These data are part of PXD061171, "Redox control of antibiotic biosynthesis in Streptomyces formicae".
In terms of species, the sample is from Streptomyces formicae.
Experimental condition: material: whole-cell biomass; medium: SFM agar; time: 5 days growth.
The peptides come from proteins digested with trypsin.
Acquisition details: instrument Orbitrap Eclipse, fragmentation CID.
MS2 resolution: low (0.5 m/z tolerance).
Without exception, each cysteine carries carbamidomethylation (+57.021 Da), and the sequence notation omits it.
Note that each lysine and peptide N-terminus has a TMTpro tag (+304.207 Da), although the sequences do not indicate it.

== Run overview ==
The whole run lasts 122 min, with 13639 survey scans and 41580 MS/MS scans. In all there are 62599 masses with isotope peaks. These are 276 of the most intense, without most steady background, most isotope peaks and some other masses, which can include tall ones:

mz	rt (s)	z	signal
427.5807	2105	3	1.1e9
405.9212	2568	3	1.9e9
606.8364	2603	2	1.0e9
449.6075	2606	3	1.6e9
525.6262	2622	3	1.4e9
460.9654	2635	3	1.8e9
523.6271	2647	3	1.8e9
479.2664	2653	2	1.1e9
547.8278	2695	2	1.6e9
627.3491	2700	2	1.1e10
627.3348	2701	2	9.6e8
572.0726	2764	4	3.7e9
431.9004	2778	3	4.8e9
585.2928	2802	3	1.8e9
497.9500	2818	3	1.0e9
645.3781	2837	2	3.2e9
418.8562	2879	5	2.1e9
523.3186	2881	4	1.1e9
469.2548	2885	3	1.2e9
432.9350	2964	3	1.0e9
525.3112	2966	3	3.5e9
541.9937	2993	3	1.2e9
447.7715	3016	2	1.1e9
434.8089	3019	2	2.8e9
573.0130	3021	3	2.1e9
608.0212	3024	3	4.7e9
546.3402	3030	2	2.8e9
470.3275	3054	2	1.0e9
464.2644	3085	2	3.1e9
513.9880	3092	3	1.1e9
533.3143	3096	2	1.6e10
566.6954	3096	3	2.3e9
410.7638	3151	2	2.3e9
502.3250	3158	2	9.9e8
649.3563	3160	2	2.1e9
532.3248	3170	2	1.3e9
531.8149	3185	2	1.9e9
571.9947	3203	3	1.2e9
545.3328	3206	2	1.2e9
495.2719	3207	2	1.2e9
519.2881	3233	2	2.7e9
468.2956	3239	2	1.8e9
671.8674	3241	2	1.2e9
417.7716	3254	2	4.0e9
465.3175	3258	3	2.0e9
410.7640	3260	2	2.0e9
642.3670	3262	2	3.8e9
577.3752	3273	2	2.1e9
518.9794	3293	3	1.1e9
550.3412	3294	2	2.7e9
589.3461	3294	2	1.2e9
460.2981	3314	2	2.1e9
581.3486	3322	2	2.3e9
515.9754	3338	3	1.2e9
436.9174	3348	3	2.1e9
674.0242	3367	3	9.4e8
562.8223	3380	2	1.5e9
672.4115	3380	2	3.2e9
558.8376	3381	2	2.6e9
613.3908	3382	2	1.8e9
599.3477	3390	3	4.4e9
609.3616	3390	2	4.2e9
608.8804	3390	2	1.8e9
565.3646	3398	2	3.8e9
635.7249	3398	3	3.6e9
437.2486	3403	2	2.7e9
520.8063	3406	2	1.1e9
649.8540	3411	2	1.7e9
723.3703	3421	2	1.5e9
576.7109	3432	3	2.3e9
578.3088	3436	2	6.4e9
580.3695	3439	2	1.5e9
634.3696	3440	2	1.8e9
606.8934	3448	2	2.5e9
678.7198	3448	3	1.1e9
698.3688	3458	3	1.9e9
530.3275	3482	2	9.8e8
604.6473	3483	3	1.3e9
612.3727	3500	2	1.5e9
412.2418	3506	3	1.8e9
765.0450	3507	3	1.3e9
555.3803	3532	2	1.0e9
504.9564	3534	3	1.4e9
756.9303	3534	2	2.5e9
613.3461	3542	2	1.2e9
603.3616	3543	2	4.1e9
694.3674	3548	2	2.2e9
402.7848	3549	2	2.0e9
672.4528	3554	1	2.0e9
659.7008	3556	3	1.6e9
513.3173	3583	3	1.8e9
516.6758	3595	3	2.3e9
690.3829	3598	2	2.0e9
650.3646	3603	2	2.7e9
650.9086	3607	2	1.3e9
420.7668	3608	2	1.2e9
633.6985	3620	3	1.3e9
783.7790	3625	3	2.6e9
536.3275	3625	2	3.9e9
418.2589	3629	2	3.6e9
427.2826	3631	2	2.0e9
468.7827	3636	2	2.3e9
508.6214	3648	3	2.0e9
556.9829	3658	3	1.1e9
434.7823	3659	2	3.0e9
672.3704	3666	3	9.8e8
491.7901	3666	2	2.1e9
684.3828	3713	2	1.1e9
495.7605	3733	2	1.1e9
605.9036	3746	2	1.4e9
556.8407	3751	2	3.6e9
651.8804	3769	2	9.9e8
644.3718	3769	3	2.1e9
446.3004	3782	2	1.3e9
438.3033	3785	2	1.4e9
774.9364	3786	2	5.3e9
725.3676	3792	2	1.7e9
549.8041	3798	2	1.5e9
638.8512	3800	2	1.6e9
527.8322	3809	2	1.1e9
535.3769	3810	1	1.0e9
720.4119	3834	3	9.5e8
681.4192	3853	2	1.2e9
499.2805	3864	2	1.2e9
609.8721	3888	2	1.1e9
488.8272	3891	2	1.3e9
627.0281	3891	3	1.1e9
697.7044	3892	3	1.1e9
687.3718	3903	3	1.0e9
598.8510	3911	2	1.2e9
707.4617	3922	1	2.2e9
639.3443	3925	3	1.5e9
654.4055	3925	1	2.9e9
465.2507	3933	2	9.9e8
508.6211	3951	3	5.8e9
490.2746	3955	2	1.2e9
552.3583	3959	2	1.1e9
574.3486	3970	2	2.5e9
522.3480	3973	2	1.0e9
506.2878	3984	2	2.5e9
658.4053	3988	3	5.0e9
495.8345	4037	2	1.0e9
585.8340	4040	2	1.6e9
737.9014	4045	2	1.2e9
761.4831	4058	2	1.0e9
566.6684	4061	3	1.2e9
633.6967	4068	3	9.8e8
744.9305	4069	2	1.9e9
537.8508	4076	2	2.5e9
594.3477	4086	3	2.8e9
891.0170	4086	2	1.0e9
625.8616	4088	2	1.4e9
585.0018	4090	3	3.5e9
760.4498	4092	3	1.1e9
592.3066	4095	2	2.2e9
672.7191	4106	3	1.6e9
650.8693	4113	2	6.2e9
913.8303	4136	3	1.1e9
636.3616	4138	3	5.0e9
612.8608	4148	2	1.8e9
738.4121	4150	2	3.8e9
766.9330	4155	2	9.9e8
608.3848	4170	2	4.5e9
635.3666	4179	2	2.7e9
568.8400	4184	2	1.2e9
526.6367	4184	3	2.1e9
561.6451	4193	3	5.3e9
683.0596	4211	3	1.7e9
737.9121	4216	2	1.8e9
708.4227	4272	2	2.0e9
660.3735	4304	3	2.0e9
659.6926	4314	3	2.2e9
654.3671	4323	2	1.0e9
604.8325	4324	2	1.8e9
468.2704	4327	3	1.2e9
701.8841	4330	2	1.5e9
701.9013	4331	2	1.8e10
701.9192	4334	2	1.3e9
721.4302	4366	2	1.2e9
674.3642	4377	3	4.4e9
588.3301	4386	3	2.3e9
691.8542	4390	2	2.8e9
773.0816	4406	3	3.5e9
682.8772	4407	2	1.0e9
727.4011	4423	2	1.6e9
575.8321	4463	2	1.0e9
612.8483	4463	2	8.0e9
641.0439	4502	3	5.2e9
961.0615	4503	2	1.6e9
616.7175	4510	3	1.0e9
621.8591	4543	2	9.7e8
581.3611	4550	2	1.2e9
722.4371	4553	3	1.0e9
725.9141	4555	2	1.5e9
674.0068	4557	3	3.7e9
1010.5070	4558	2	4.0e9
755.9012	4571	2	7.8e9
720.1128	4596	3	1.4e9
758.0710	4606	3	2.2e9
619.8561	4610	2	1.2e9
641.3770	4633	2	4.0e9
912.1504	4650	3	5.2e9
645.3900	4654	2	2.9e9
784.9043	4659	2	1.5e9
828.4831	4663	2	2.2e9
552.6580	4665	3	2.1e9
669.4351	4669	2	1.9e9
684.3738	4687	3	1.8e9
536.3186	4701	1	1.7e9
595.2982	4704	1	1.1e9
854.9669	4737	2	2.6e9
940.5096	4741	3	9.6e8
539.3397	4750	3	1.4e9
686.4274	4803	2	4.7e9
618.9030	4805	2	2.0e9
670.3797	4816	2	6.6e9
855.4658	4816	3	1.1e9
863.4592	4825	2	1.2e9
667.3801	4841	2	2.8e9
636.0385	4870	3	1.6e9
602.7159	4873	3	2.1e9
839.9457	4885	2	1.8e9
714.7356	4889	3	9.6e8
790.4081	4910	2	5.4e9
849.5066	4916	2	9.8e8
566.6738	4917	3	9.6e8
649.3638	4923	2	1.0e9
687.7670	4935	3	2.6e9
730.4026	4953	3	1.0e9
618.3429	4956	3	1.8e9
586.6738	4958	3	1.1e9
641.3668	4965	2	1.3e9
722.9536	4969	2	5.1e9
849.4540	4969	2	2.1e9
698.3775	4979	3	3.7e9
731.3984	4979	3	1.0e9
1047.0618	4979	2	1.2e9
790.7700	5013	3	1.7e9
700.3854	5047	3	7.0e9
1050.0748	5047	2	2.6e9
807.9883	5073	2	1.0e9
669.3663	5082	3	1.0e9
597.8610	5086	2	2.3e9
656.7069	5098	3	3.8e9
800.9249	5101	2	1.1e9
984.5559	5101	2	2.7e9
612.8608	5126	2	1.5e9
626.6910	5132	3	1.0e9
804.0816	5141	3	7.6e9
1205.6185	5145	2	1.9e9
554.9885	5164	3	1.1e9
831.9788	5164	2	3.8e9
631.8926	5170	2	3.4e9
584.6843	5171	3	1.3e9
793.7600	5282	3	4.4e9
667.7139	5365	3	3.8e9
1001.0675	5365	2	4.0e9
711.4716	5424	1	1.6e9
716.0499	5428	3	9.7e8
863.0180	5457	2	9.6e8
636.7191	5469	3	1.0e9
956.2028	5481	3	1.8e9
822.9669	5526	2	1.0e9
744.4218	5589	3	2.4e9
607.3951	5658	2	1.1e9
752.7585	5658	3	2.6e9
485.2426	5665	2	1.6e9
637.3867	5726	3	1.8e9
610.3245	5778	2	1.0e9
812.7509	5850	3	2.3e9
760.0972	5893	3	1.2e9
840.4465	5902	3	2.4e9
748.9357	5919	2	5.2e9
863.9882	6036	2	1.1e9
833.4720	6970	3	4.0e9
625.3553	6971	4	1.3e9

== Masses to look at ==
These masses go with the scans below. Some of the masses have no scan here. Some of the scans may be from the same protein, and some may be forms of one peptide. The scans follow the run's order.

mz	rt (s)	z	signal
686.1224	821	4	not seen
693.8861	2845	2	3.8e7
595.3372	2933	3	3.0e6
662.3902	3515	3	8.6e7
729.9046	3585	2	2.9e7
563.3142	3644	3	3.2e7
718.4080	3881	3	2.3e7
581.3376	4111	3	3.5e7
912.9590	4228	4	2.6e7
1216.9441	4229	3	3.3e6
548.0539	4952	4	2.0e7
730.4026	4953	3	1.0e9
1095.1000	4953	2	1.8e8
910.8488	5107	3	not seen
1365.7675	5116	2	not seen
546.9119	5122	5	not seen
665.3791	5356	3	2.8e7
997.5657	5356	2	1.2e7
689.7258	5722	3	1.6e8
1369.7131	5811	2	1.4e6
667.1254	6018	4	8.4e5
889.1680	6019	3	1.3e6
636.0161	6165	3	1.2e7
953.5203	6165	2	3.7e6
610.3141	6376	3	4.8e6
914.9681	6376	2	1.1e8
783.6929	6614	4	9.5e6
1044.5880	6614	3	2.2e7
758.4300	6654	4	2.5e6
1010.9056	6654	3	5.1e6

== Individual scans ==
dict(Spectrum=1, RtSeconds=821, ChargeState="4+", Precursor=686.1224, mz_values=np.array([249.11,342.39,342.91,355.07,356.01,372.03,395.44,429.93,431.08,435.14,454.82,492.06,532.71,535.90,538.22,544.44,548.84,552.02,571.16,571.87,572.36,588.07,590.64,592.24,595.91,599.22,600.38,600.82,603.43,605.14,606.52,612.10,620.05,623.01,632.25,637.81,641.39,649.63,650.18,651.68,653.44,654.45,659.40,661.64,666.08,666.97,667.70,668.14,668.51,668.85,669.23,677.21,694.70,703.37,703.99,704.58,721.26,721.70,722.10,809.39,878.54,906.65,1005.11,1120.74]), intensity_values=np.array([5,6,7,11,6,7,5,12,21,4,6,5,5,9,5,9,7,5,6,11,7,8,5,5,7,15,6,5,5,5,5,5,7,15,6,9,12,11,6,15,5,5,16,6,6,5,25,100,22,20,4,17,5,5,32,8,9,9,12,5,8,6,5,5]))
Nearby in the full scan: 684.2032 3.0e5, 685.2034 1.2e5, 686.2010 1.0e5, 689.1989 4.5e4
Peak labels: nothing assigned
First choice: no reliable match

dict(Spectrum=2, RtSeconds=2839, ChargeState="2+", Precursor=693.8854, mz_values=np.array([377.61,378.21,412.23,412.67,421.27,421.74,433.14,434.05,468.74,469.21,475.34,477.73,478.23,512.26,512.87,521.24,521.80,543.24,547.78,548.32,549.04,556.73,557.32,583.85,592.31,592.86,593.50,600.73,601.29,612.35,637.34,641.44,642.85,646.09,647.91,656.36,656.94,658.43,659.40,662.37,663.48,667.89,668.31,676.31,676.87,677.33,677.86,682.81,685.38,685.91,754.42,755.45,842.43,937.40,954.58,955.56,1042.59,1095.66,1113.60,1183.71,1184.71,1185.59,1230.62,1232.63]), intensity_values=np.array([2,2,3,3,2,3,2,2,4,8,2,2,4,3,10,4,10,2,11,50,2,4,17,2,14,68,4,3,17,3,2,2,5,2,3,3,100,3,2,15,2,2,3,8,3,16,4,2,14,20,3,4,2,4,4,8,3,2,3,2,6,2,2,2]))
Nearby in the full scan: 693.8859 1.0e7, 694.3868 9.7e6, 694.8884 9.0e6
Peak labels: 433.14 is y5; 475.34 is b2; 592.31 is b10^2; 612.35 is b3; 754.42 is b5; 954.58 is b7; 1183.71 is b10
First choice: AVHAASLSAAQG - very likely
Source protein: Putative reductase (KY5_5288, A0A291QFL4)

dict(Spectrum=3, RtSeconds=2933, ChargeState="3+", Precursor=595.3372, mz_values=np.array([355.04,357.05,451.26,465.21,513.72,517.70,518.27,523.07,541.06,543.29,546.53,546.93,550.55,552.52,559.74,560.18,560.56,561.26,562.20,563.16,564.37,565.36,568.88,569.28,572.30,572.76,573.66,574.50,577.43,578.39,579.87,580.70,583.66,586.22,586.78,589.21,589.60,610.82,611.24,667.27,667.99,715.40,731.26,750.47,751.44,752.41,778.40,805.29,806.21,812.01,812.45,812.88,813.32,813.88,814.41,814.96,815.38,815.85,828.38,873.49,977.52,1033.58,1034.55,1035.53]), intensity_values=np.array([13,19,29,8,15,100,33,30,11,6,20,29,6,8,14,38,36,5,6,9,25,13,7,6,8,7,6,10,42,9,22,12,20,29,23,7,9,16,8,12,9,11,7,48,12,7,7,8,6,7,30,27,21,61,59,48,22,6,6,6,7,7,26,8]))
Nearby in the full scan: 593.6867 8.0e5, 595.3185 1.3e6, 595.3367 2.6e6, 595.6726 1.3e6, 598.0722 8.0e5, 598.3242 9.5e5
Peak labels: 451.26 is y1; 517.70 is b7^2; 546.53 is b8^2 or y2-18; 564.37 is y2; 589.60 is parent-18^3; 610.82 is b9^2; 667.27 is b10^2; 750.47 is y4; 751.44 is y4 isotope; 1034.55 is b7; 1035.53 is b7 isotope
First choice: RAMQAGDGELK - very likely
Source protein: Putative reductase (KY5_5288, A0A291QFL4)

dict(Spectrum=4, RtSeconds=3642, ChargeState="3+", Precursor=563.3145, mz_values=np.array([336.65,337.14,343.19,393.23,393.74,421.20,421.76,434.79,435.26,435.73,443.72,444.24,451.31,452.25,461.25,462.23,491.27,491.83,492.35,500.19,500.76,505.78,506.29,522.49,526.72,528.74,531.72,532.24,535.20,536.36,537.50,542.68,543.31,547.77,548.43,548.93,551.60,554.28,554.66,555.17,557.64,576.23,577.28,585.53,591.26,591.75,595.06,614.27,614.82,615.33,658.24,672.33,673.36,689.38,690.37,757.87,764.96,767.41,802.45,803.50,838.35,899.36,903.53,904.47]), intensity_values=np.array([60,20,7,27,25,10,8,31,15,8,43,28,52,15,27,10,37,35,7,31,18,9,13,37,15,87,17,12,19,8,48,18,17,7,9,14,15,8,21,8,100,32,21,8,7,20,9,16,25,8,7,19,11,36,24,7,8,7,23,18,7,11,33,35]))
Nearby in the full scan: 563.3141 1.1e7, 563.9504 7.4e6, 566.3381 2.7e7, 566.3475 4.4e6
Peak labels: 336.65 is b3^2; 443.72 is b5^2; 461.25 is y4; 462.23 is y4 isotope; 491.27 is b6-18^2; 500.19 is b6^2; 557.64 is parent-18^3; 576.23 is y5; 614.82 is b8^2; 672.33 is b3; 689.38 is y6; 757.87 is b11^2; 767.41 is b4-18; 802.45 is y7; 903.53 is y8
First choice: TEHLTLLDSAQR - near certain
Source protein: Metallophosphoesterase (KY5_3643, A0A291QAE4)

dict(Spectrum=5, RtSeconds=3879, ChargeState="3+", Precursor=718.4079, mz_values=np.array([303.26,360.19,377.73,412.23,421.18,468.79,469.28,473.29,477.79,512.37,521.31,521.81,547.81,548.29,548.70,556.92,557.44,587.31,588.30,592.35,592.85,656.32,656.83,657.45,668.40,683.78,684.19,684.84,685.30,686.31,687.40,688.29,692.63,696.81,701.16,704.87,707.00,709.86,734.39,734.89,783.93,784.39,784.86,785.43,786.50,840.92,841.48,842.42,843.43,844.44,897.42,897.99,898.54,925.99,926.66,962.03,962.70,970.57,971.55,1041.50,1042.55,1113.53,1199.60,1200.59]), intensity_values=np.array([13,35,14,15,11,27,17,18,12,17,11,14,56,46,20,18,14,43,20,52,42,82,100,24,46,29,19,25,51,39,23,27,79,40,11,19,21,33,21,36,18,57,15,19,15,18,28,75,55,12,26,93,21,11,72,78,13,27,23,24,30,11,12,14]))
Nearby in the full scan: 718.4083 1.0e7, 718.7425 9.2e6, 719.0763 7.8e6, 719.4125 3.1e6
Peak labels: 303.26 is y3; 360.19 is y4; 377.73 is b5^2; 473.29 is y5; 477.79 is b7^2; 521.31 is y11^2 or b8^2; 556.92 is y12^2 or b9^2; 587.31 is y6; 588.30 is y6 isotope; 592.35 is b10^2; 656.32 is b11^2; 668.40 is y7-18; 685.30 is b12^2; 734.89 is b13^2; 784.39 is b14^2; 785.43 is y8; 840.92 is b15^2; 841.48 is b6; 842.42 is y9; 897.99 is b16^2; 925.99 is b17^2; 962.03 is b18^2; 970.57 is y10; 1041.50 is y11 or b8; 1199.60 is y13
First choice: AVHAASLSAAQGVVNIGAGR - near certain
Source protein: Putative reductase (KY5_5288, A0A291QFL4)

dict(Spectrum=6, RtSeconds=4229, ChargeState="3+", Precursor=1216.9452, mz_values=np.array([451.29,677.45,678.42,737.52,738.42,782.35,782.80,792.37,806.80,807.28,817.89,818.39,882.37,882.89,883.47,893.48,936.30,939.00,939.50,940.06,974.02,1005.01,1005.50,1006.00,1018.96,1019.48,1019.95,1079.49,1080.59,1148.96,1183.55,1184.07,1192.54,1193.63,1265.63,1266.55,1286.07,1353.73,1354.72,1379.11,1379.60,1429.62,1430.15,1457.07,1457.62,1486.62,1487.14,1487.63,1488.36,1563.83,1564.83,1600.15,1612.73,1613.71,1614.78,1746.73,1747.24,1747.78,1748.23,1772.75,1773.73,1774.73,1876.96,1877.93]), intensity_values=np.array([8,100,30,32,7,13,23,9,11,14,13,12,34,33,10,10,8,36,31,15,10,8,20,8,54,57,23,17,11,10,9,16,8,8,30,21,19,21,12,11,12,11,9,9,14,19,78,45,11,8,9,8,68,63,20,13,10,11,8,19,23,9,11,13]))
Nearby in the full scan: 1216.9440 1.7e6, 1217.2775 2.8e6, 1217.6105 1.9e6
Peak labels: 451.29 is y1; 677.45 is y3; 678.42 is y3 isotope; 737.52 is b1; 738.42 is b1 isotope; 782.35 is b9^2; 792.37 is y4; 807.28 is y12^2; 817.89 is b10^2; 882.37 is b11^2; 893.48 is y5; 939.00 is b12^2; 1005.50 is y6-17; 1019.48 is b13^2; 1079.49 is y7; 1080.59 is y7 isotope; 1148.96 is y18^2; 1184.07 is b16-17^2 or b16-18^2; 1192.54 is b16^2; 1193.63 is b6; 1265.63 is y9; 1266.55 is y9 isotope; 1286.07 is b18^2; 1353.73 is b7; 1354.72 is b7 isotope; 1379.11 is b20^2; 1429.62 is b21^2; 1457.07 is y24^2; 1487.14 is b22^2; 1563.83 is b9; 1564.83 is b9 isotope; 1600.15 is b24^2; 1612.73 is y12; 1613.71 is y12 isotope; 1772.75 is y13; 1773.73 is y13 isotope; 1876.96 is b12; 1877.93 is b12 isotope
First choice: KPACGACPIAELCPSYGEGETDPEK - near certain
Source protein: Endonuclease III (nth, A0A291QCQ4)

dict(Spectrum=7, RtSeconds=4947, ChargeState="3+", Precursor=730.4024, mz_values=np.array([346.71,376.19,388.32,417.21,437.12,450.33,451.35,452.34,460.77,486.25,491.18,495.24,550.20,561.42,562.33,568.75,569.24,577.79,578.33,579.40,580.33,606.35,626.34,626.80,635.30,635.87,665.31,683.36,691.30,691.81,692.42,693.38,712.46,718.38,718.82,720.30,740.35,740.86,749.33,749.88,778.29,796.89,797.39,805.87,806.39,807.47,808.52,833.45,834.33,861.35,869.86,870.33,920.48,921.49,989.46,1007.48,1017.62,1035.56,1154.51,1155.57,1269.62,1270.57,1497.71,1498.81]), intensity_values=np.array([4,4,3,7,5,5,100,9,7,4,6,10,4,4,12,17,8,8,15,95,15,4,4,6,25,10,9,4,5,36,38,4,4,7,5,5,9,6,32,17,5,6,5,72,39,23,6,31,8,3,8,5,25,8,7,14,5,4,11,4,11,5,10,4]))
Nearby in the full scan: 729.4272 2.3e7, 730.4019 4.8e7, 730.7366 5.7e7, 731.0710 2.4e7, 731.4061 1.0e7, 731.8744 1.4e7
Peak labels: 346.71 is y3^2; 376.19 is b1; 451.35 is y1; 452.34 is y1 isotope; 495.24 is b7-18^2; 561.42 is y2-18; 562.33 is y2-17; 568.75 is b8-18^2; 577.79 is b8^2; 578.33 is a3; 579.40 is y2; 580.33 is y2 isotope; 606.35 is b3; 635.30 is y8^2 or b9^2; 691.81 is b10^2; 692.42 is y3; 693.38 is y3 isotope; 720.30 is b4; 740.35 is b11-18^2; 749.33 is b11^2; 796.89 is b12-18^2; 805.87 is b12^2; 807.47 is y4; 808.52 is y4 isotope; 833.45 is b5; 834.33 is b5 isotope; 869.86 is b13^2; 920.48 is b6 or y5; 989.46 is b7-18; 1007.48 is b7; 1017.62 is y6-18; 1035.56 is y6; 1154.51 is b8; 1155.57 is b8 isotope; 1269.62 is b9 or y8; 1497.71 is b11; 1498.81 is b11 isotope
First choice: ATENLSSFDLDLQK - near certain
Source protein: Aminopeptidase N (KY5_5634, A0A291QGC1)

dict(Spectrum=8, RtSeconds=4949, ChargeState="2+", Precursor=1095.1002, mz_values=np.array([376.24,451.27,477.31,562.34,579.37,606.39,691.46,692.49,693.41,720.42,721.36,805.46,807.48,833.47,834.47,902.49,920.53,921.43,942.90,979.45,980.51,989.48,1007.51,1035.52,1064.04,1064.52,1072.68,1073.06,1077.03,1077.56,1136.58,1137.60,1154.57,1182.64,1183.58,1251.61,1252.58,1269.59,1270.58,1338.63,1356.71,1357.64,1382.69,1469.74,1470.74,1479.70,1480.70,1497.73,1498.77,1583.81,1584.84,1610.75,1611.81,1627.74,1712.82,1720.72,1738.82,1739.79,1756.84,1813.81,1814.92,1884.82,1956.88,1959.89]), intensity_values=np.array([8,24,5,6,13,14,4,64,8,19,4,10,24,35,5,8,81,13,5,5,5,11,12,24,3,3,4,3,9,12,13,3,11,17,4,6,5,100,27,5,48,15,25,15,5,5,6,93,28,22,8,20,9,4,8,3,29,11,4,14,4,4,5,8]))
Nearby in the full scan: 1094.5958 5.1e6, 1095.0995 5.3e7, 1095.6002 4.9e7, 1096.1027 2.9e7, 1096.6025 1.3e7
Same neutral mass as scan 7, in a different charge state and at about the same time. The peaks in common include that scan's b7, b8, b11, y1, y2, y3, y4 and y6.
Peak labels: 376.24 is b1; 451.27 is y1; 477.31 is b2; 562.34 is y2-17; 579.37 is y2; 606.39 is b3; 692.49 is y3; 693.41 is y3 isotope; 720.42 is b4; 721.36 is b4 isotope; 805.46 is a5; 807.48 is y4; 833.47 is b5; 834.47 is b5 isotope; 920.53 is y5; 921.43 is y5 isotope; 979.45 is a7; 989.48 is b7-18; 1007.51 is b7; 1035.52 is y6; 1136.58 is b8-18; 1154.57 is b8; 1182.64 is y7; 1183.58 is y7 isotope; 1269.59 is y8 or b9; 1338.63 is y9-18; 1356.71 is y9; 1357.64 is y9 isotope; 1382.69 is b10; 1469.74 is y10; 1470.74 is y10 isotope; 1479.70 is b11-18; 1480.70 is b11-17; 1497.73 is b11; 1498.77 is b11 isotope; 1583.81 is y11; 1584.84 is y11 isotope; 1610.75 is b12; 1611.81 is b12 isotope; 1712.82 is y12; 1720.72 is b13-18; 1738.82 is b13; 1739.79 is b13 isotope; 1813.81 is y13; 1814.92 is y13 isotope
First choice: ATENLSSFDLDLQK - near certain
Source protein: Aminopeptidase N (KY5_5634, A0A291QGC1)

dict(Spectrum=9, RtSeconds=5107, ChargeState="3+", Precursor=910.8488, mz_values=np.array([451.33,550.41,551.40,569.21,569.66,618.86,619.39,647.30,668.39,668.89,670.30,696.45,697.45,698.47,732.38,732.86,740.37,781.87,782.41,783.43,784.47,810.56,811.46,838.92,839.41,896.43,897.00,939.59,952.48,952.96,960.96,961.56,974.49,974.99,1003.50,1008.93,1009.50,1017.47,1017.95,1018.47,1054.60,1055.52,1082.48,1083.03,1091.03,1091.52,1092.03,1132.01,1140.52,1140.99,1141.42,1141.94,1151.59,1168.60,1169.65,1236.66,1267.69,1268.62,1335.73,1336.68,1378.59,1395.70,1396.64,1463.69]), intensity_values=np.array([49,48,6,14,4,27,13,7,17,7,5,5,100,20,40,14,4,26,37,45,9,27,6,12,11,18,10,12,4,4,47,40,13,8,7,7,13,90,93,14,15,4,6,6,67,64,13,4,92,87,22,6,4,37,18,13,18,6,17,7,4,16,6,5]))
Peak labels: 451.33 is y1; 550.41 is y2; 551.40 is y2 isotope; 569.21 is b7^2; 618.86 is b8^2; 668.39 is b9^2; 670.30 is b3; 697.45 is y3; 732.38 is b10^2; 782.41 is b11^2; 783.43 is b4; 784.47 is b4 isotope; 810.56 is y4; 811.46 is y4 isotope; 838.92 is b12^2; 896.43 is b13^2; 939.59 is y5; 960.96 is b14^2; 974.49 is y14^2; 1009.50 is b6; 1017.95 is b15^2; 1054.60 is y6; 1055.52 is y6 isotope; 1091.03 is b16^2; 1140.52 is b17^2; 1151.59 is y7-17; 1168.60 is y7; 1169.65 is y7 isotope; 1236.66 is b8; 1267.69 is y8; 1268.62 is y8 isotope; 1335.73 is b9; 1336.68 is b9 isotope; 1395.70 is y9; 1396.64 is y9 isotope; 1463.69 is b10
First choice: HVEIPEQVVQVNDEIFVK - near certain
Source protein: Small ribosomal subunit protein bS1 (KY5_1952c, A0A291Q595)

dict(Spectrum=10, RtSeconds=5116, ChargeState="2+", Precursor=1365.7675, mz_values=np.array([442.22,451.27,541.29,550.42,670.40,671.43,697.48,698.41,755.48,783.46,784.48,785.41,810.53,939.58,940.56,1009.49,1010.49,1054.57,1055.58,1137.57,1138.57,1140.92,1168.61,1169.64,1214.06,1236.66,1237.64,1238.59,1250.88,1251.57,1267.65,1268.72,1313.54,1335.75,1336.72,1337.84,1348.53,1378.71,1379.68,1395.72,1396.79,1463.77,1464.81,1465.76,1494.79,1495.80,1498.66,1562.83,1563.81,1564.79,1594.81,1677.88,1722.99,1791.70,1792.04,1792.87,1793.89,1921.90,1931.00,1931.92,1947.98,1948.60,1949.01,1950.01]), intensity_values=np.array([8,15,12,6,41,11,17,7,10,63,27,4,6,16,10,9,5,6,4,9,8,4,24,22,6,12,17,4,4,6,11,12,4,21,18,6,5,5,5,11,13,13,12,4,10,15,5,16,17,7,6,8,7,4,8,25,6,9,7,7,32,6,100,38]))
The same neutral mass as scan 9, in a different charge state and at about the same time. Shared peaks include scan 9's y2, y3, y4, y5, y6, y7, y8 and y9.
Peak labels: 442.22 is b1; 451.27 is y1; 541.29 is b2; 550.42 is y2; 670.40 is b3; 671.43 is b3 isotope; 697.48 is y3; 755.48 is a4; 783.46 is b4; 784.48 is b4 isotope; 810.53 is y4; 939.58 is y5; 940.56 is y5 isotope; 1009.49 is b6; 1010.49 is b6 isotope; 1054.57 is y6; 1055.58 is y6 isotope; 1137.57 is b7; 1138.57 is b7 isotope; 1168.61 is y7; 1169.64 is y7 isotope; 1236.66 is b8; 1267.65 is y8; 1335.75 is b9; 1336.72 is b9 isotope; 1378.71 is y9-17; 1379.68 is y9-17 isotope; 1395.72 is y9; 1463.77 is b10; 1464.81 is b10 isotope; 1494.79 is y10; 1562.83 is b11; 1563.81 is b11 isotope; 1792.04 is b13; 1931.00 is y14-17; 1931.92 is y14-17 isotope; 1947.98 is y14
First choice: HVEIPEQVVQVNDEIFVK - near certain
Source protein: Small ribosomal subunit protein bS1 (KY5_1952c, A0A291Q595)

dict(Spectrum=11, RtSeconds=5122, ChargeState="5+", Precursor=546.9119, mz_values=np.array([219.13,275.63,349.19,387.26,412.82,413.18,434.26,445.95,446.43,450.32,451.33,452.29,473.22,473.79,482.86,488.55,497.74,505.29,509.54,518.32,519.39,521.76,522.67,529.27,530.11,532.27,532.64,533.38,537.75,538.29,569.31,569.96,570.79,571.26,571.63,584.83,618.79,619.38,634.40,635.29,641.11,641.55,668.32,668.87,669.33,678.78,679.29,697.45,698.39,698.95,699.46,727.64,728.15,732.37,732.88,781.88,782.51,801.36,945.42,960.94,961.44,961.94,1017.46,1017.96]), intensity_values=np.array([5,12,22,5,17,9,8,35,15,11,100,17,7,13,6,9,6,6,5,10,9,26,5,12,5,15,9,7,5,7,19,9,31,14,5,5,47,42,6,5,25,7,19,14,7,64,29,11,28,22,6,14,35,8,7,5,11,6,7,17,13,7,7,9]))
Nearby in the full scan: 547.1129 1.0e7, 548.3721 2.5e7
Same neutral mass as scan 9, in a different charge state and at about the same time. Recurring here: that scan's b7^2, b8^2, b9^2, b10^2, b14^2, b15^2, y1 and y3.
Peak labels: 275.63 is y2^2; 349.19 is y3^2; 434.26 is y1-17; 451.33 is y1; 452.29 is y1 isotope; 505.29 is b6^2; 569.31 is b7^2; 584.83 is y7^2; 618.79 is b8^2; 634.40 is y8^2; 668.32 is b9^2; 697.45 is y3; 698.39 is y9^2; 732.37 is b10^2; 781.88 is b11^2; 960.94 is b14^2; 1017.96 is b15^2
First choice: HVEIPEQVVQVNDEIFVK - near certain
Source protein: Small ribosomal subunit protein bS1 (KY5_1952c, A0A291Q595)

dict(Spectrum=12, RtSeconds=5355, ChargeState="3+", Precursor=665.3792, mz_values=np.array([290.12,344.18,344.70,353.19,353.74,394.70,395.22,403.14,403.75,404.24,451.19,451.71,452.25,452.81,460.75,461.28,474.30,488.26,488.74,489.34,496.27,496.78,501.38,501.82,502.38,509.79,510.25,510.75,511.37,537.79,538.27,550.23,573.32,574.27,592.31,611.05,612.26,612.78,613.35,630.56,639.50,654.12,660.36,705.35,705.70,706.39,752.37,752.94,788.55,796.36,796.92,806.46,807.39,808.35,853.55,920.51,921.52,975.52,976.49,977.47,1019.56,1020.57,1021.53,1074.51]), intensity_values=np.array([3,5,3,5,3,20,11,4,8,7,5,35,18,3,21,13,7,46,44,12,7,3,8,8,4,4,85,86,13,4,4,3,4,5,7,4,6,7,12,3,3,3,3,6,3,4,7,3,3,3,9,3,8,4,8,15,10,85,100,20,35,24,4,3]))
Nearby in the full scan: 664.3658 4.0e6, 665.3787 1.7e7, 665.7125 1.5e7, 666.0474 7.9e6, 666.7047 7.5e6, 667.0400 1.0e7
Peak labels: 290.12 is y2; 403.14 is y3; 460.75 is b6^2; 474.30 is y4; 488.26 is y9^2; 510.25 is b7^2; 537.79 is y10^2; 573.32 is y5; 592.31 is b3; 660.36 is y6; 705.35 is b4; 796.92 is b13^2; 806.46 is b5; 807.39 is y7; 808.35 is y7 isotope; 920.51 is b6; 921.52 is b6 isotope; 975.52 is y9; 1019.56 is b7; 1020.57 is b7 isotope; 1074.51 is y10
First choice: SVTLTNVPAFSVALDR - near certain
Source protein: 4-hydroxyproline epimerase (KY5_6953c, A0A291QJT1)

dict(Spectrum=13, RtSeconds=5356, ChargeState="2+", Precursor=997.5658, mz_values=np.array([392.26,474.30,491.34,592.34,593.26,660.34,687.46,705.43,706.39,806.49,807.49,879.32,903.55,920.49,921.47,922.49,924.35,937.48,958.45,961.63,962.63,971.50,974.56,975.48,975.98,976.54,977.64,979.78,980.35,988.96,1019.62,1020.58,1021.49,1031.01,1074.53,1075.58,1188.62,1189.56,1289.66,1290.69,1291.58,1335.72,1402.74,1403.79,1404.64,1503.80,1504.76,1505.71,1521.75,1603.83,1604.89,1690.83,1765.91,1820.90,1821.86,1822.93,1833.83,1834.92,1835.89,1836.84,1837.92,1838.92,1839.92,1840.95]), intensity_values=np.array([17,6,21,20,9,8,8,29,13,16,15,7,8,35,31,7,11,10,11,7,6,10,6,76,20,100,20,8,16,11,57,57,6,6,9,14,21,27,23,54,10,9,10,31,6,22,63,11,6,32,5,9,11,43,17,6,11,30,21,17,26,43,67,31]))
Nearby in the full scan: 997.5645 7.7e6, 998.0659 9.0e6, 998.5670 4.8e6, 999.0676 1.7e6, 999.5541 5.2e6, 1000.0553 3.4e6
Same neutral mass as scan 12, at another charge and at about the same time. The peaks in common include scan 12's b4, b5, b6, b7, y4, y6, y9 and y10.
Peak labels: 392.26 is b1; 474.30 is y4; 491.34 is b2; 592.34 is b3; 593.26 is b3 isotope; 660.34 is y6; 687.46 is b4-18; 705.43 is b4; 706.39 is b4 isotope; 806.49 is b5; 903.55 is b6-17; 920.49 is b6; 958.45 is y9-17; 975.48 is y9; 1019.62 is b7; 1074.53 is y10; 1188.62 is y11; 1289.66 is y12; 1402.74 is y13; 1403.79 is b11-18; 1404.64 is b11-18 isotope; 1503.80 is y14
First choice: SVTLTNVPAFSVALDR - near certain
Source protein: 4-hydroxyproline epimerase (KY5_6953c, A0A291QJT1)

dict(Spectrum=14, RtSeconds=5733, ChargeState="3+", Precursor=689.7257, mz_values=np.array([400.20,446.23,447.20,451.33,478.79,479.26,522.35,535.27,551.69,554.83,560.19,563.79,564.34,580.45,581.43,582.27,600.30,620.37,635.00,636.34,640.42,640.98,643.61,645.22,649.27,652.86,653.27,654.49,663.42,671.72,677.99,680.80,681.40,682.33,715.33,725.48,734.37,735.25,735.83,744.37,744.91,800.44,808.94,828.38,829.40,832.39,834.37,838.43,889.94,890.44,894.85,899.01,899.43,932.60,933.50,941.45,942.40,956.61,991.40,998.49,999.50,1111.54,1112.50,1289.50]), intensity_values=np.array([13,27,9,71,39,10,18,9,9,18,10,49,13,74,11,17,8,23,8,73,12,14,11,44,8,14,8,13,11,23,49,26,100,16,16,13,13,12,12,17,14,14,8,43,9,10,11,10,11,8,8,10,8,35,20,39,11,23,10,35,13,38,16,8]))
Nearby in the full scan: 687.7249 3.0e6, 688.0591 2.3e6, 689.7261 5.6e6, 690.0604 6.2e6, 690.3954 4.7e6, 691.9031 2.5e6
Peak labels: nothing assigned
First choice: no confident match

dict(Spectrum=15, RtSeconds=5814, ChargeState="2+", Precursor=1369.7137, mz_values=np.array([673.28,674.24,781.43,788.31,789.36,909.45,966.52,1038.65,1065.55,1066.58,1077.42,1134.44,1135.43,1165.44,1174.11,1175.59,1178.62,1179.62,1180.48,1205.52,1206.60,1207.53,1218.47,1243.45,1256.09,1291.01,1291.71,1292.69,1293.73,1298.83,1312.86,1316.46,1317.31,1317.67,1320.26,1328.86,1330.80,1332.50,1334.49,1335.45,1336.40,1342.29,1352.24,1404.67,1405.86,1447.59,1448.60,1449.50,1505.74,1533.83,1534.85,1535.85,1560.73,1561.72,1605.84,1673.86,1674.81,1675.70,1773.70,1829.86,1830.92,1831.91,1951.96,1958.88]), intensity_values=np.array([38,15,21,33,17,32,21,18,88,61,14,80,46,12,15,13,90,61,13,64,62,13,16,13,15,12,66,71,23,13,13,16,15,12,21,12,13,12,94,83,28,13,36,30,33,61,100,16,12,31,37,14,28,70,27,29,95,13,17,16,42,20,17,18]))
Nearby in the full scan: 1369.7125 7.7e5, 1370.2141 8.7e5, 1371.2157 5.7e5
Peak labels: 673.28 is y6; 674.24 is y6 isotope; 781.43 is b4; 788.31 is y7; 789.36 is y7 isotope; 909.45 is b5; 966.52 is b6; 1065.55 is b7; 1066.58 is b7 isotope; 1077.42 is y10; 1134.44 is y11; 1135.43 is y11 isotope; 1178.62 is b8; 1179.62 is b8 isotope; 1205.52 is y12; 1291.71 is b9; 1316.46 is y13-18; 1317.31 is y13-18 isotope; 1334.49 is y13; 1335.45 is y13 isotope; 1404.67 is b10; 1405.86 is b10 isotope; 1447.59 is y14; 1533.83 is b11; 1534.85 is b11 isotope; 1560.73 is y15; 1673.86 is y16; 1829.86 is y18
First choice: LSFEQGVLILEAGSSDDAQAVER - near certain
Source protein: Beta sliding clamp (KY5_4063, A0A291QBJ8)

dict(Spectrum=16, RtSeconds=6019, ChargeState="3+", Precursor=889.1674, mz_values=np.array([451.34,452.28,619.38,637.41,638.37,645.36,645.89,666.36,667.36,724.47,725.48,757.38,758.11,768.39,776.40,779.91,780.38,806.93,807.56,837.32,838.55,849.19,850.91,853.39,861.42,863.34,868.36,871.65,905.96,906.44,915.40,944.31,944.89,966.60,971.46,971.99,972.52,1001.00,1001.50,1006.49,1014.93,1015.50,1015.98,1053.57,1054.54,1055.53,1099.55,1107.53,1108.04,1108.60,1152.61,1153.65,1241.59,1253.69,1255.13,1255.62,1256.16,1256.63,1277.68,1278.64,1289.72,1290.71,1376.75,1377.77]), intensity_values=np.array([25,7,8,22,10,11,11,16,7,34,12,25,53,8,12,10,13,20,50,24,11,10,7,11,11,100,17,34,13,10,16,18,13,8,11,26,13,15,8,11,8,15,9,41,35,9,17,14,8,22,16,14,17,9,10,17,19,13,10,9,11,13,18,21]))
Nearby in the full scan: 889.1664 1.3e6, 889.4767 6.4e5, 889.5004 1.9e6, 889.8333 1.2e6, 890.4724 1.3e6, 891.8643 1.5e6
Peak labels: 451.34 is y1; 452.28 is b1; 619.38 is y2-18; 637.41 is y2; 645.36 is y8^2; 666.36 is b3; 667.36 is b3 isotope; 724.47 is y3; 725.48 is y3 isotope; 757.38 is b12^2; 779.91 is y11^2; 806.93 is b13^2; 850.91 is b14^2; 905.96 is b15-18^2; 915.40 is y14^2 or b15^2; 944.31 is y15^2; 966.60 is y5; 971.99 is b16^2; 1001.00 is y16^2; 1015.50 is b17^2; 1053.57 is y6; 1054.54 is y6 isotope; 1107.53 is b8 or y18^2; 1152.61 is y7; 1153.65 is y7 isotope; 1277.68 is b10; 1278.64 is b10 isotope; 1289.72 is y8; 1376.75 is b11
First choice: FVDLGGVDGLVHVSELSWK - near certain
Source protein: Small ribosomal subunit protein bS1 (KY5_1952c, A0A291Q595)

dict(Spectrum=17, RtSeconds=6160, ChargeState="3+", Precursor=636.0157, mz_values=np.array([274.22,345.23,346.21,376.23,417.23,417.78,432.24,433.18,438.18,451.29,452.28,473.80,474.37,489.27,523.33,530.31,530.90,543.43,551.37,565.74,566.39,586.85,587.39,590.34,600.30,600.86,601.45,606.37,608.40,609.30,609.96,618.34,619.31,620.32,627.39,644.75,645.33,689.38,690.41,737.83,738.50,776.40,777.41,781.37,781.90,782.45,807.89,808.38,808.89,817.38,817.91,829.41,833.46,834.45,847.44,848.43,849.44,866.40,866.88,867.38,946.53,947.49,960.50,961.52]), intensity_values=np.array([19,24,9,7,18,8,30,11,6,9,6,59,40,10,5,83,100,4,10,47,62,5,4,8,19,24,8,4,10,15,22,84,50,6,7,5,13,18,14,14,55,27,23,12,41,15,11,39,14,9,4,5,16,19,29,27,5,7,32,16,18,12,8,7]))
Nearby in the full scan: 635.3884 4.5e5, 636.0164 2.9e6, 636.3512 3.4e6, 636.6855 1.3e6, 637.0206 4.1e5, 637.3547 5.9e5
Peak labels: 274.22 is y2; 345.23 is y3; 432.24 is y4; 433.18 is y4 isotope; 473.80 is b6^2; 530.31 is b7^2; 565.74 is b8^2; 590.34 is b3; 600.30 is y5-18 or b9-18^2; 609.30 is b9^2; 618.34 is y5; 645.33 is b10^2; 689.38 is y6; 737.83 is b11^2; 776.40 is y7; 781.90 is b12^2; 807.89 is b13-18^2; 829.41 is y8-18; 833.46 is b5; 847.44 is y8; 866.88 is b14^2; 946.53 is b6; 947.49 is b6 isotope; 960.50 is y9
First choice: GEVQDLIASAWSAVR - near certain
Source protein: Putative membrane protein (KY5_3025c, A0A291Q993)

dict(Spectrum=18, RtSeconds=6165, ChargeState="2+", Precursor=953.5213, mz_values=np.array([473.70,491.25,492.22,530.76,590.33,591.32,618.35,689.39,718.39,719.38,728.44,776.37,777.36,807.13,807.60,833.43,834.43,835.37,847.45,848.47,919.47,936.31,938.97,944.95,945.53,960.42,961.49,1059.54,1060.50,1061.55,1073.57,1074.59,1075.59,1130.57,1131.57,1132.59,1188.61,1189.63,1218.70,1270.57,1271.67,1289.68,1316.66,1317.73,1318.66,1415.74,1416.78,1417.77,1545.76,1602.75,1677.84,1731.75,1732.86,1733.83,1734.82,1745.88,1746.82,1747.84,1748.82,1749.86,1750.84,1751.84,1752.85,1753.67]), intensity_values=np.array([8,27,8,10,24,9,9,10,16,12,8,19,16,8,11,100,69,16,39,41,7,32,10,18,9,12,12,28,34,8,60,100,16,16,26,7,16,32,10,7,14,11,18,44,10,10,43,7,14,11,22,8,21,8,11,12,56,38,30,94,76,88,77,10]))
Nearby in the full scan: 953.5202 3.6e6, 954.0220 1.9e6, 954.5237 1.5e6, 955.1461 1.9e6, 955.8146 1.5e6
The same neutral mass as scan 17, at another charge and at about the same time. Shared peaks include scan 17's b3, b5, y5, y6, y7, y8 and y9.
Peak labels: 491.25 is b2; 492.22 is b2 isotope; 590.33 is b3; 591.32 is b3 isotope; 618.35 is y5; 689.39 is y6; 718.39 is b4; 776.37 is y7; 833.43 is b5; 834.43 is b5 isotope; 847.45 is y8; 960.42 is y9; 1059.54 is b7; 1073.57 is y10; 1130.57 is b8; 1188.61 is y11; 1270.57 is b10-18; 1271.67 is b10-17; 1316.66 is y12; 1415.74 is y13
First choice: GEVQDLIASAWSAVR - near certain
Source protein: Putative membrane protein (KY5_3025c, A0A291Q993)

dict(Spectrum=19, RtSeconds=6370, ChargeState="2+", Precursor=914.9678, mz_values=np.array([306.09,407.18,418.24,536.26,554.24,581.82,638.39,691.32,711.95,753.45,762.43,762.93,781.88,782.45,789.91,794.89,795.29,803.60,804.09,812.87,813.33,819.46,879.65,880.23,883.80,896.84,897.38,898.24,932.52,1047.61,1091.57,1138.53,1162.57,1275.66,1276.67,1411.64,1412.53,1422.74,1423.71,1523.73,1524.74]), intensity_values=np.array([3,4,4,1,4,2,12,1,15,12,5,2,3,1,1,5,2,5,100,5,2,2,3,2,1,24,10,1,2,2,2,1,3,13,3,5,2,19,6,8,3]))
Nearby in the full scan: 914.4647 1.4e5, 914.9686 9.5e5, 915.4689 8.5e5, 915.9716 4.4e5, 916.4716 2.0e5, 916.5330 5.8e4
Peak labels: 306.09 is y2; 407.18 is y3; 418.24 is b1; 536.26 is y4-18; 554.24 is y4; 819.46 is b5; 897.38 is y7; 898.24 is y7 isotope; 932.52 is b6; 1047.61 is b7; 1162.57 is b8; 1275.66 is b9; 1276.67 is b9 isotope; 1411.64 is y12; 1412.53 is y12 isotope; 1422.74 is b10; 1423.71 is b10 isotope; 1523.73 is b11; 1524.74 is b11 isotope
First choice: ISGEQLDDLFTTW - near certain
Source protein: Aminopeptidase N (KY5_5634, A0A291QGC1)

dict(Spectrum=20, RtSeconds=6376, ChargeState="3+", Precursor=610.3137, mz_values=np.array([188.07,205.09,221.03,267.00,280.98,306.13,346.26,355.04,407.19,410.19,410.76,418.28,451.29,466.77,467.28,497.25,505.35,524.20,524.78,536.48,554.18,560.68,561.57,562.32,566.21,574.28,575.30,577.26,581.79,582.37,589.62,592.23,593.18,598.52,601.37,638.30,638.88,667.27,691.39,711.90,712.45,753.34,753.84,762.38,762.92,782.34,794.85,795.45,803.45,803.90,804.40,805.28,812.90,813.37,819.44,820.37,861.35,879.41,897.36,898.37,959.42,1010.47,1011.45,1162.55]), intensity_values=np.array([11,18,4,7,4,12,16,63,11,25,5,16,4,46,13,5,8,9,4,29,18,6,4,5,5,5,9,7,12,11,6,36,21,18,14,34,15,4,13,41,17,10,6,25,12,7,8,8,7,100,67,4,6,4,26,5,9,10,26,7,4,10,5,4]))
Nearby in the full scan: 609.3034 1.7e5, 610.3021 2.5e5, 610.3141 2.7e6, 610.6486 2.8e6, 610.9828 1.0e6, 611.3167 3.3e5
Same neutral mass as scan 19, at another charge and at about the same time. The peaks in common include scan 19's b1, b5, b8, y2, y3, y4 and y7.
Peak labels: 205.09 is y1; 306.13 is y2; 346.26 is b4^2; 407.19 is y3; 410.19 is b5^2; 418.28 is b1; 466.77 is b6^2; 505.35 is b2; 524.20 is b7^2; 554.18 is y4; 562.32 is b3; 581.79 is b8^2; 638.30 is b9^2; 667.27 is y5; 691.39 is b4; 711.90 is b10^2; 753.34 is b11-18^2; 762.38 is b11^2; 782.34 is y6; 803.90 is b12-18^2; 812.90 is b12^2; 819.44 is b5; 820.37 is b5 isotope; 879.41 is y7-18; 897.36 is y7; 898.37 is y7 isotope; 1010.47 is y8; 1011.45 is y8 isotope; 1162.55 is b8
First choice: ISGEQLDDLFTTW - near certain
Source protein: Aminopeptidase N (KY5_5634, A0A291QGC1)

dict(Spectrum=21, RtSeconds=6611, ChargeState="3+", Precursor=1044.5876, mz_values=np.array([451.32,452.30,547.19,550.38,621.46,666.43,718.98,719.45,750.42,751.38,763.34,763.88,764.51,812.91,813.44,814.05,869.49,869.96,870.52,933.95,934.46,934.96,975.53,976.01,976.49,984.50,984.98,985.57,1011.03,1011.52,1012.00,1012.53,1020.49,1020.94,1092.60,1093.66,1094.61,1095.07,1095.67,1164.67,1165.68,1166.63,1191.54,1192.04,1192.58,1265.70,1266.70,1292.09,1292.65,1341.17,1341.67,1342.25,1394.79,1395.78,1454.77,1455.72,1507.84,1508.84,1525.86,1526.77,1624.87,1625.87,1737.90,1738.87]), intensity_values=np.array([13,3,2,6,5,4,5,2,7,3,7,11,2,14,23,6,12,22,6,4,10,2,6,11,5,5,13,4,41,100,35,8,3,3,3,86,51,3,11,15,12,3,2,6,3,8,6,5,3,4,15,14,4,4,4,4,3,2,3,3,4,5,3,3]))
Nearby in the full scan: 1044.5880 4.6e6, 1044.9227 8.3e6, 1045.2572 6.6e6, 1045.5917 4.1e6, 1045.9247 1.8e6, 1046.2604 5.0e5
Peak labels: 451.32 is y1; 452.30 is y1 isotope; 550.38 is y2; 621.46 is y3; 666.43 is b3; 750.42 is y4; 751.38 is y4 isotope; 763.88 is b11^2; 813.44 is b12^2; 869.96 is b13^2; 934.46 is b14^2; 976.01 is b15-18^2 or b15-17^2; 984.98 is b15^2; 1011.52 is b16-18^2; 1093.66 is y7; 1094.61 is y7 isotope; 1164.67 is y8; 1165.68 is y8 isotope; 1191.54 is b19^2; 1265.70 is y9; 1266.70 is y9 isotope; 1341.17 is b22^2; 1341.67 is b9; 1394.79 is y10; 1395.78 is y10 isotope; 1454.77 is b10; 1455.72 is b10 isotope; 1507.84 is y11; 1508.84 is y11 isotope; 1525.86 is b11; 1624.87 is b12; 1737.90 is b13; 1738.87 is b13 isotope
First choice: TLFPTEFNSIAVIETAPFVEAVK - near certain
Source protein: Beta sliding clamp (KY5_4063, A0A291QBJ8)

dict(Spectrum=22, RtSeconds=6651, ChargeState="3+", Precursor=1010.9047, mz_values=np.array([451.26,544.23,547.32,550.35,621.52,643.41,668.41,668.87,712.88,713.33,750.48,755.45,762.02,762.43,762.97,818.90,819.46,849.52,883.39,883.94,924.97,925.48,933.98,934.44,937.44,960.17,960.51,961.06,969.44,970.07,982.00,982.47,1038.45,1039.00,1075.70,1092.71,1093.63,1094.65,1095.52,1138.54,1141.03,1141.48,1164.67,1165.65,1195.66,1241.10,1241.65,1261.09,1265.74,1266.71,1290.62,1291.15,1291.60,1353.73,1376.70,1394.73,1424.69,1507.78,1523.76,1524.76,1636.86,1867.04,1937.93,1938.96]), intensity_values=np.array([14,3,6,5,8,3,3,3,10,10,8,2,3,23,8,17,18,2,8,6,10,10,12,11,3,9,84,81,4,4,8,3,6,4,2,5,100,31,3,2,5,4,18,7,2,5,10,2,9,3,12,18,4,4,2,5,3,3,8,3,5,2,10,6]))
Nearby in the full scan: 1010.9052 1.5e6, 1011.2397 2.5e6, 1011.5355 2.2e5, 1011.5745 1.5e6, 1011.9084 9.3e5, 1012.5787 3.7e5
Compared with scan 21, this peptide measures about 101.05 Da lighter. The peaks in common include scan 21's y2, y3, y4, y7, y8, y9, y10 and y11. Moved by the same mass, divided by the ion's charge: scan 21's b10 to 1353.73 (b9 here), b11 to 1424.69 (b10 here), b11^2 to 712.88 (b10^2 here), b12 to 1523.76 (b11 here), b12^2 to 762.43 (b11^2 here).
Peak labels: 451.26 is y1; 550.35 is y2; 621.52 is y3; 712.88 is b10^2; 750.48 is y4; 762.43 is b11^2; 819.46 is b12^2; 849.52 is y5; 883.39 is b13^2; 924.97 is b14-18^2; 933.98 is b14^2; 960.51 is b15-18^2; 969.44 is b15^2; 1075.70 is y7-18; 1093.63 is y7; 1094.65 is y7 isotope; 1141.03 is b18^2; 1164.67 is y8; 1165.65 is y8 isotope; 1241.65 is b20^2; 1265.74 is y9; 1266.71 is y9 isotope; 1291.15 is b21^2; 1353.73 is b9; 1376.70 is y10-18; 1394.73 is y10; 1424.69 is b10; 1507.78 is y11; 1523.76 is b11; 1524.76 is b11 isotope; 1636.86 is b12; 1867.04 is b14; 1937.93 is b15; 1938.96 is b15 isotope
First choice: LFPTEFNSIAVIETAPFVEAVK - near certain
Source protein: Beta sliding clamp (KY5_4063, A0A291QBJ8)

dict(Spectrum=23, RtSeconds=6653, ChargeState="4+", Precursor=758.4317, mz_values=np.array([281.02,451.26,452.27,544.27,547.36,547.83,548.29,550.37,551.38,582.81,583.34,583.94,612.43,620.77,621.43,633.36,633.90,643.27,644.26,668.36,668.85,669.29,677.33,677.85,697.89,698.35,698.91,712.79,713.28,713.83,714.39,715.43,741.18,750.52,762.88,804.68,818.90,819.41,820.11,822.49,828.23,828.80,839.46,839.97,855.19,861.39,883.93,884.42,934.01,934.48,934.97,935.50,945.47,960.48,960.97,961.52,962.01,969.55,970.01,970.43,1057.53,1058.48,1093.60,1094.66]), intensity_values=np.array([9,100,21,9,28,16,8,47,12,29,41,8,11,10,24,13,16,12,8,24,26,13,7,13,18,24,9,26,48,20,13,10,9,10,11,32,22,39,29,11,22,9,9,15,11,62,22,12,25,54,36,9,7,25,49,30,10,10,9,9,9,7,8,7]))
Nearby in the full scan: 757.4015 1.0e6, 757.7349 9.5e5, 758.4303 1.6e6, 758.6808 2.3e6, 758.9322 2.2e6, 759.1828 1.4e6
Same neutral mass as scan 22, at another charge and at about the same time. The peaks in common include scan 22's b12^2, b15^2, y1, y2, y3, y4 and y7.
Peak labels: 451.26 is y1; 452.27 is y1 isotope; 547.36 is b2-18 or y7^2; 550.37 is y2; 551.38 is y2 isotope; 583.34 is y8^2; 621.43 is y3; 677.33 is b9^2; 697.89 is y10^2; 750.52 is y4; 819.41 is b12^2; 839.97 is y13^2; 934.48 is b14^2; 969.55 is b15^2; 1093.60 is y7
First choice: LFPTEFNSIAVIETAPFVEAVK - very likely
Source protein: Beta sliding clamp (KY5_4063, A0A291QBJ8)

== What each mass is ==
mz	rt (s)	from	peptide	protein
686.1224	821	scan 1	unknown	-
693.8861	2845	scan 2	AVHAASLSAAQG	Putative reductase (A0A291QFL4)
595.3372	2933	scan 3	RAMQAGDGELK	Putative reductase (A0A291QFL4)
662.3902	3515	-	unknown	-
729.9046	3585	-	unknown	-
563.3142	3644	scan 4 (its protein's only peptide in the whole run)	TEHLTLLDSAQR	Metallophosphoesterase (A0A291QAE4) (rests on one peptide)
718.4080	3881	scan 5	AVHAASLSAAQGVVNIGAGR	Putative reductase (A0A291QFL4)
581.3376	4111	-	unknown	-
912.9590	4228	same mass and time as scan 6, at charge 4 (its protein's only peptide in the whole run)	KPACGACPIAELCPSYGEGETDPEK	nth (rests on one peptide)
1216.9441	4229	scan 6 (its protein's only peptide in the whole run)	KPACGACPIAELCPSYGEGETDPEK	nth (rests on one peptide)
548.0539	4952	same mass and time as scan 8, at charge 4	ATENLSSFDLDLQK	Aminopeptidase N (A0A291QGC1)
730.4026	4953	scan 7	ATENLSSFDLDLQK	Aminopeptidase N (A0A291QGC1)
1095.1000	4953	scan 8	ATENLSSFDLDLQK	Aminopeptidase N (A0A291QGC1)
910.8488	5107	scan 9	HVEIPEQVVQVNDEIFVK	Small ribosomal subunit protein bS1 (A0A291Q595)
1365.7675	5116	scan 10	HVEIPEQVVQVNDEIFVK	Small ribosomal subunit protein bS1 (A0A291Q595)
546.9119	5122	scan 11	HVEIPEQVVQVNDEIFVK	Small ribosomal subunit protein bS1 (A0A291Q595)
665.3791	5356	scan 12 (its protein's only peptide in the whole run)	SVTLTNVPAFSVALDR	4-hydroxyproline epimerase (A0A291QJT1) (rests on one peptide)
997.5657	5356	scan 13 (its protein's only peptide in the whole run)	SVTLTNVPAFSVALDR	4-hydroxyproline epimerase (A0A291QJT1) (rests on one peptide)
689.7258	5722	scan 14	unknown	-
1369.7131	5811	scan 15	LSFEQGVLILEAGSSDDAQAVER	Beta sliding clamp (A0A291QBJ8)
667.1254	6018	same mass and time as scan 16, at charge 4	FVDLGGVDGLVHVSELSWK	Small ribosomal subunit protein bS1 (A0A291Q595)
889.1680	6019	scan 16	FVDLGGVDGLVHVSELSWK	Small ribosomal subunit protein bS1 (A0A291Q595)
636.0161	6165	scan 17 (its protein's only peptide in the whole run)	GEVQDLIASAWSAVR	Putative membrane protein (A0A291Q993) (rests on one peptide)
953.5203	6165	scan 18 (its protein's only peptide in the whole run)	GEVQDLIASAWSAVR	Putative membrane protein (A0A291Q993) (rests on one peptide)
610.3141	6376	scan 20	ISGEQLDDLFTTW	Aminopeptidase N (A0A291QGC1)
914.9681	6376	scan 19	ISGEQLDDLFTTW	Aminopeptidase N (A0A291QGC1)
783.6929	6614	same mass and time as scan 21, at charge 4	TLFPTEFNSIAVIETAPFVEAVK	Beta sliding clamp (A0A291QBJ8)
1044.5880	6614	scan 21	TLFPTEFNSIAVIETAPFVEAVK	Beta sliding clamp (A0A291QBJ8)
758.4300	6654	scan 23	LFPTEFNSIAVIETAPFVEAVK	Beta sliding clamp (A0A291QBJ8)
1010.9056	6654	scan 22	LFPTEFNSIAVIETAPFVEAVK	Beta sliding clamp (A0A291QBJ8)

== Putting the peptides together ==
- Scans 2, 3 and 5: 3 peptides of Putative reductase (KY5_5288, A0A291QFL4). These scans cover residues 177-187 and 206-225 of its 317 residues.
- Scans 7, 8, 19 and 20: 2 peptides of Aminopeptidase N (KY5_5634, A0A291QGC1). These scans cover residues 76-89 and 442-454 of its 466 residues.
- Scans 9, 10, 11 and 16: 2 peptides of Small ribosomal subunit protein bS1 (KY5_1952c, A0A291Q595). These scans cover residues 228-246 and 333-350 of its 503 residues.
- Scans 15, 21, 22 and 23: 3 peptides of Beta sliding clamp (KY5_4063, A0A291QBJ8). These scans cover residues 249-271 and 285-307 of its 376 residues.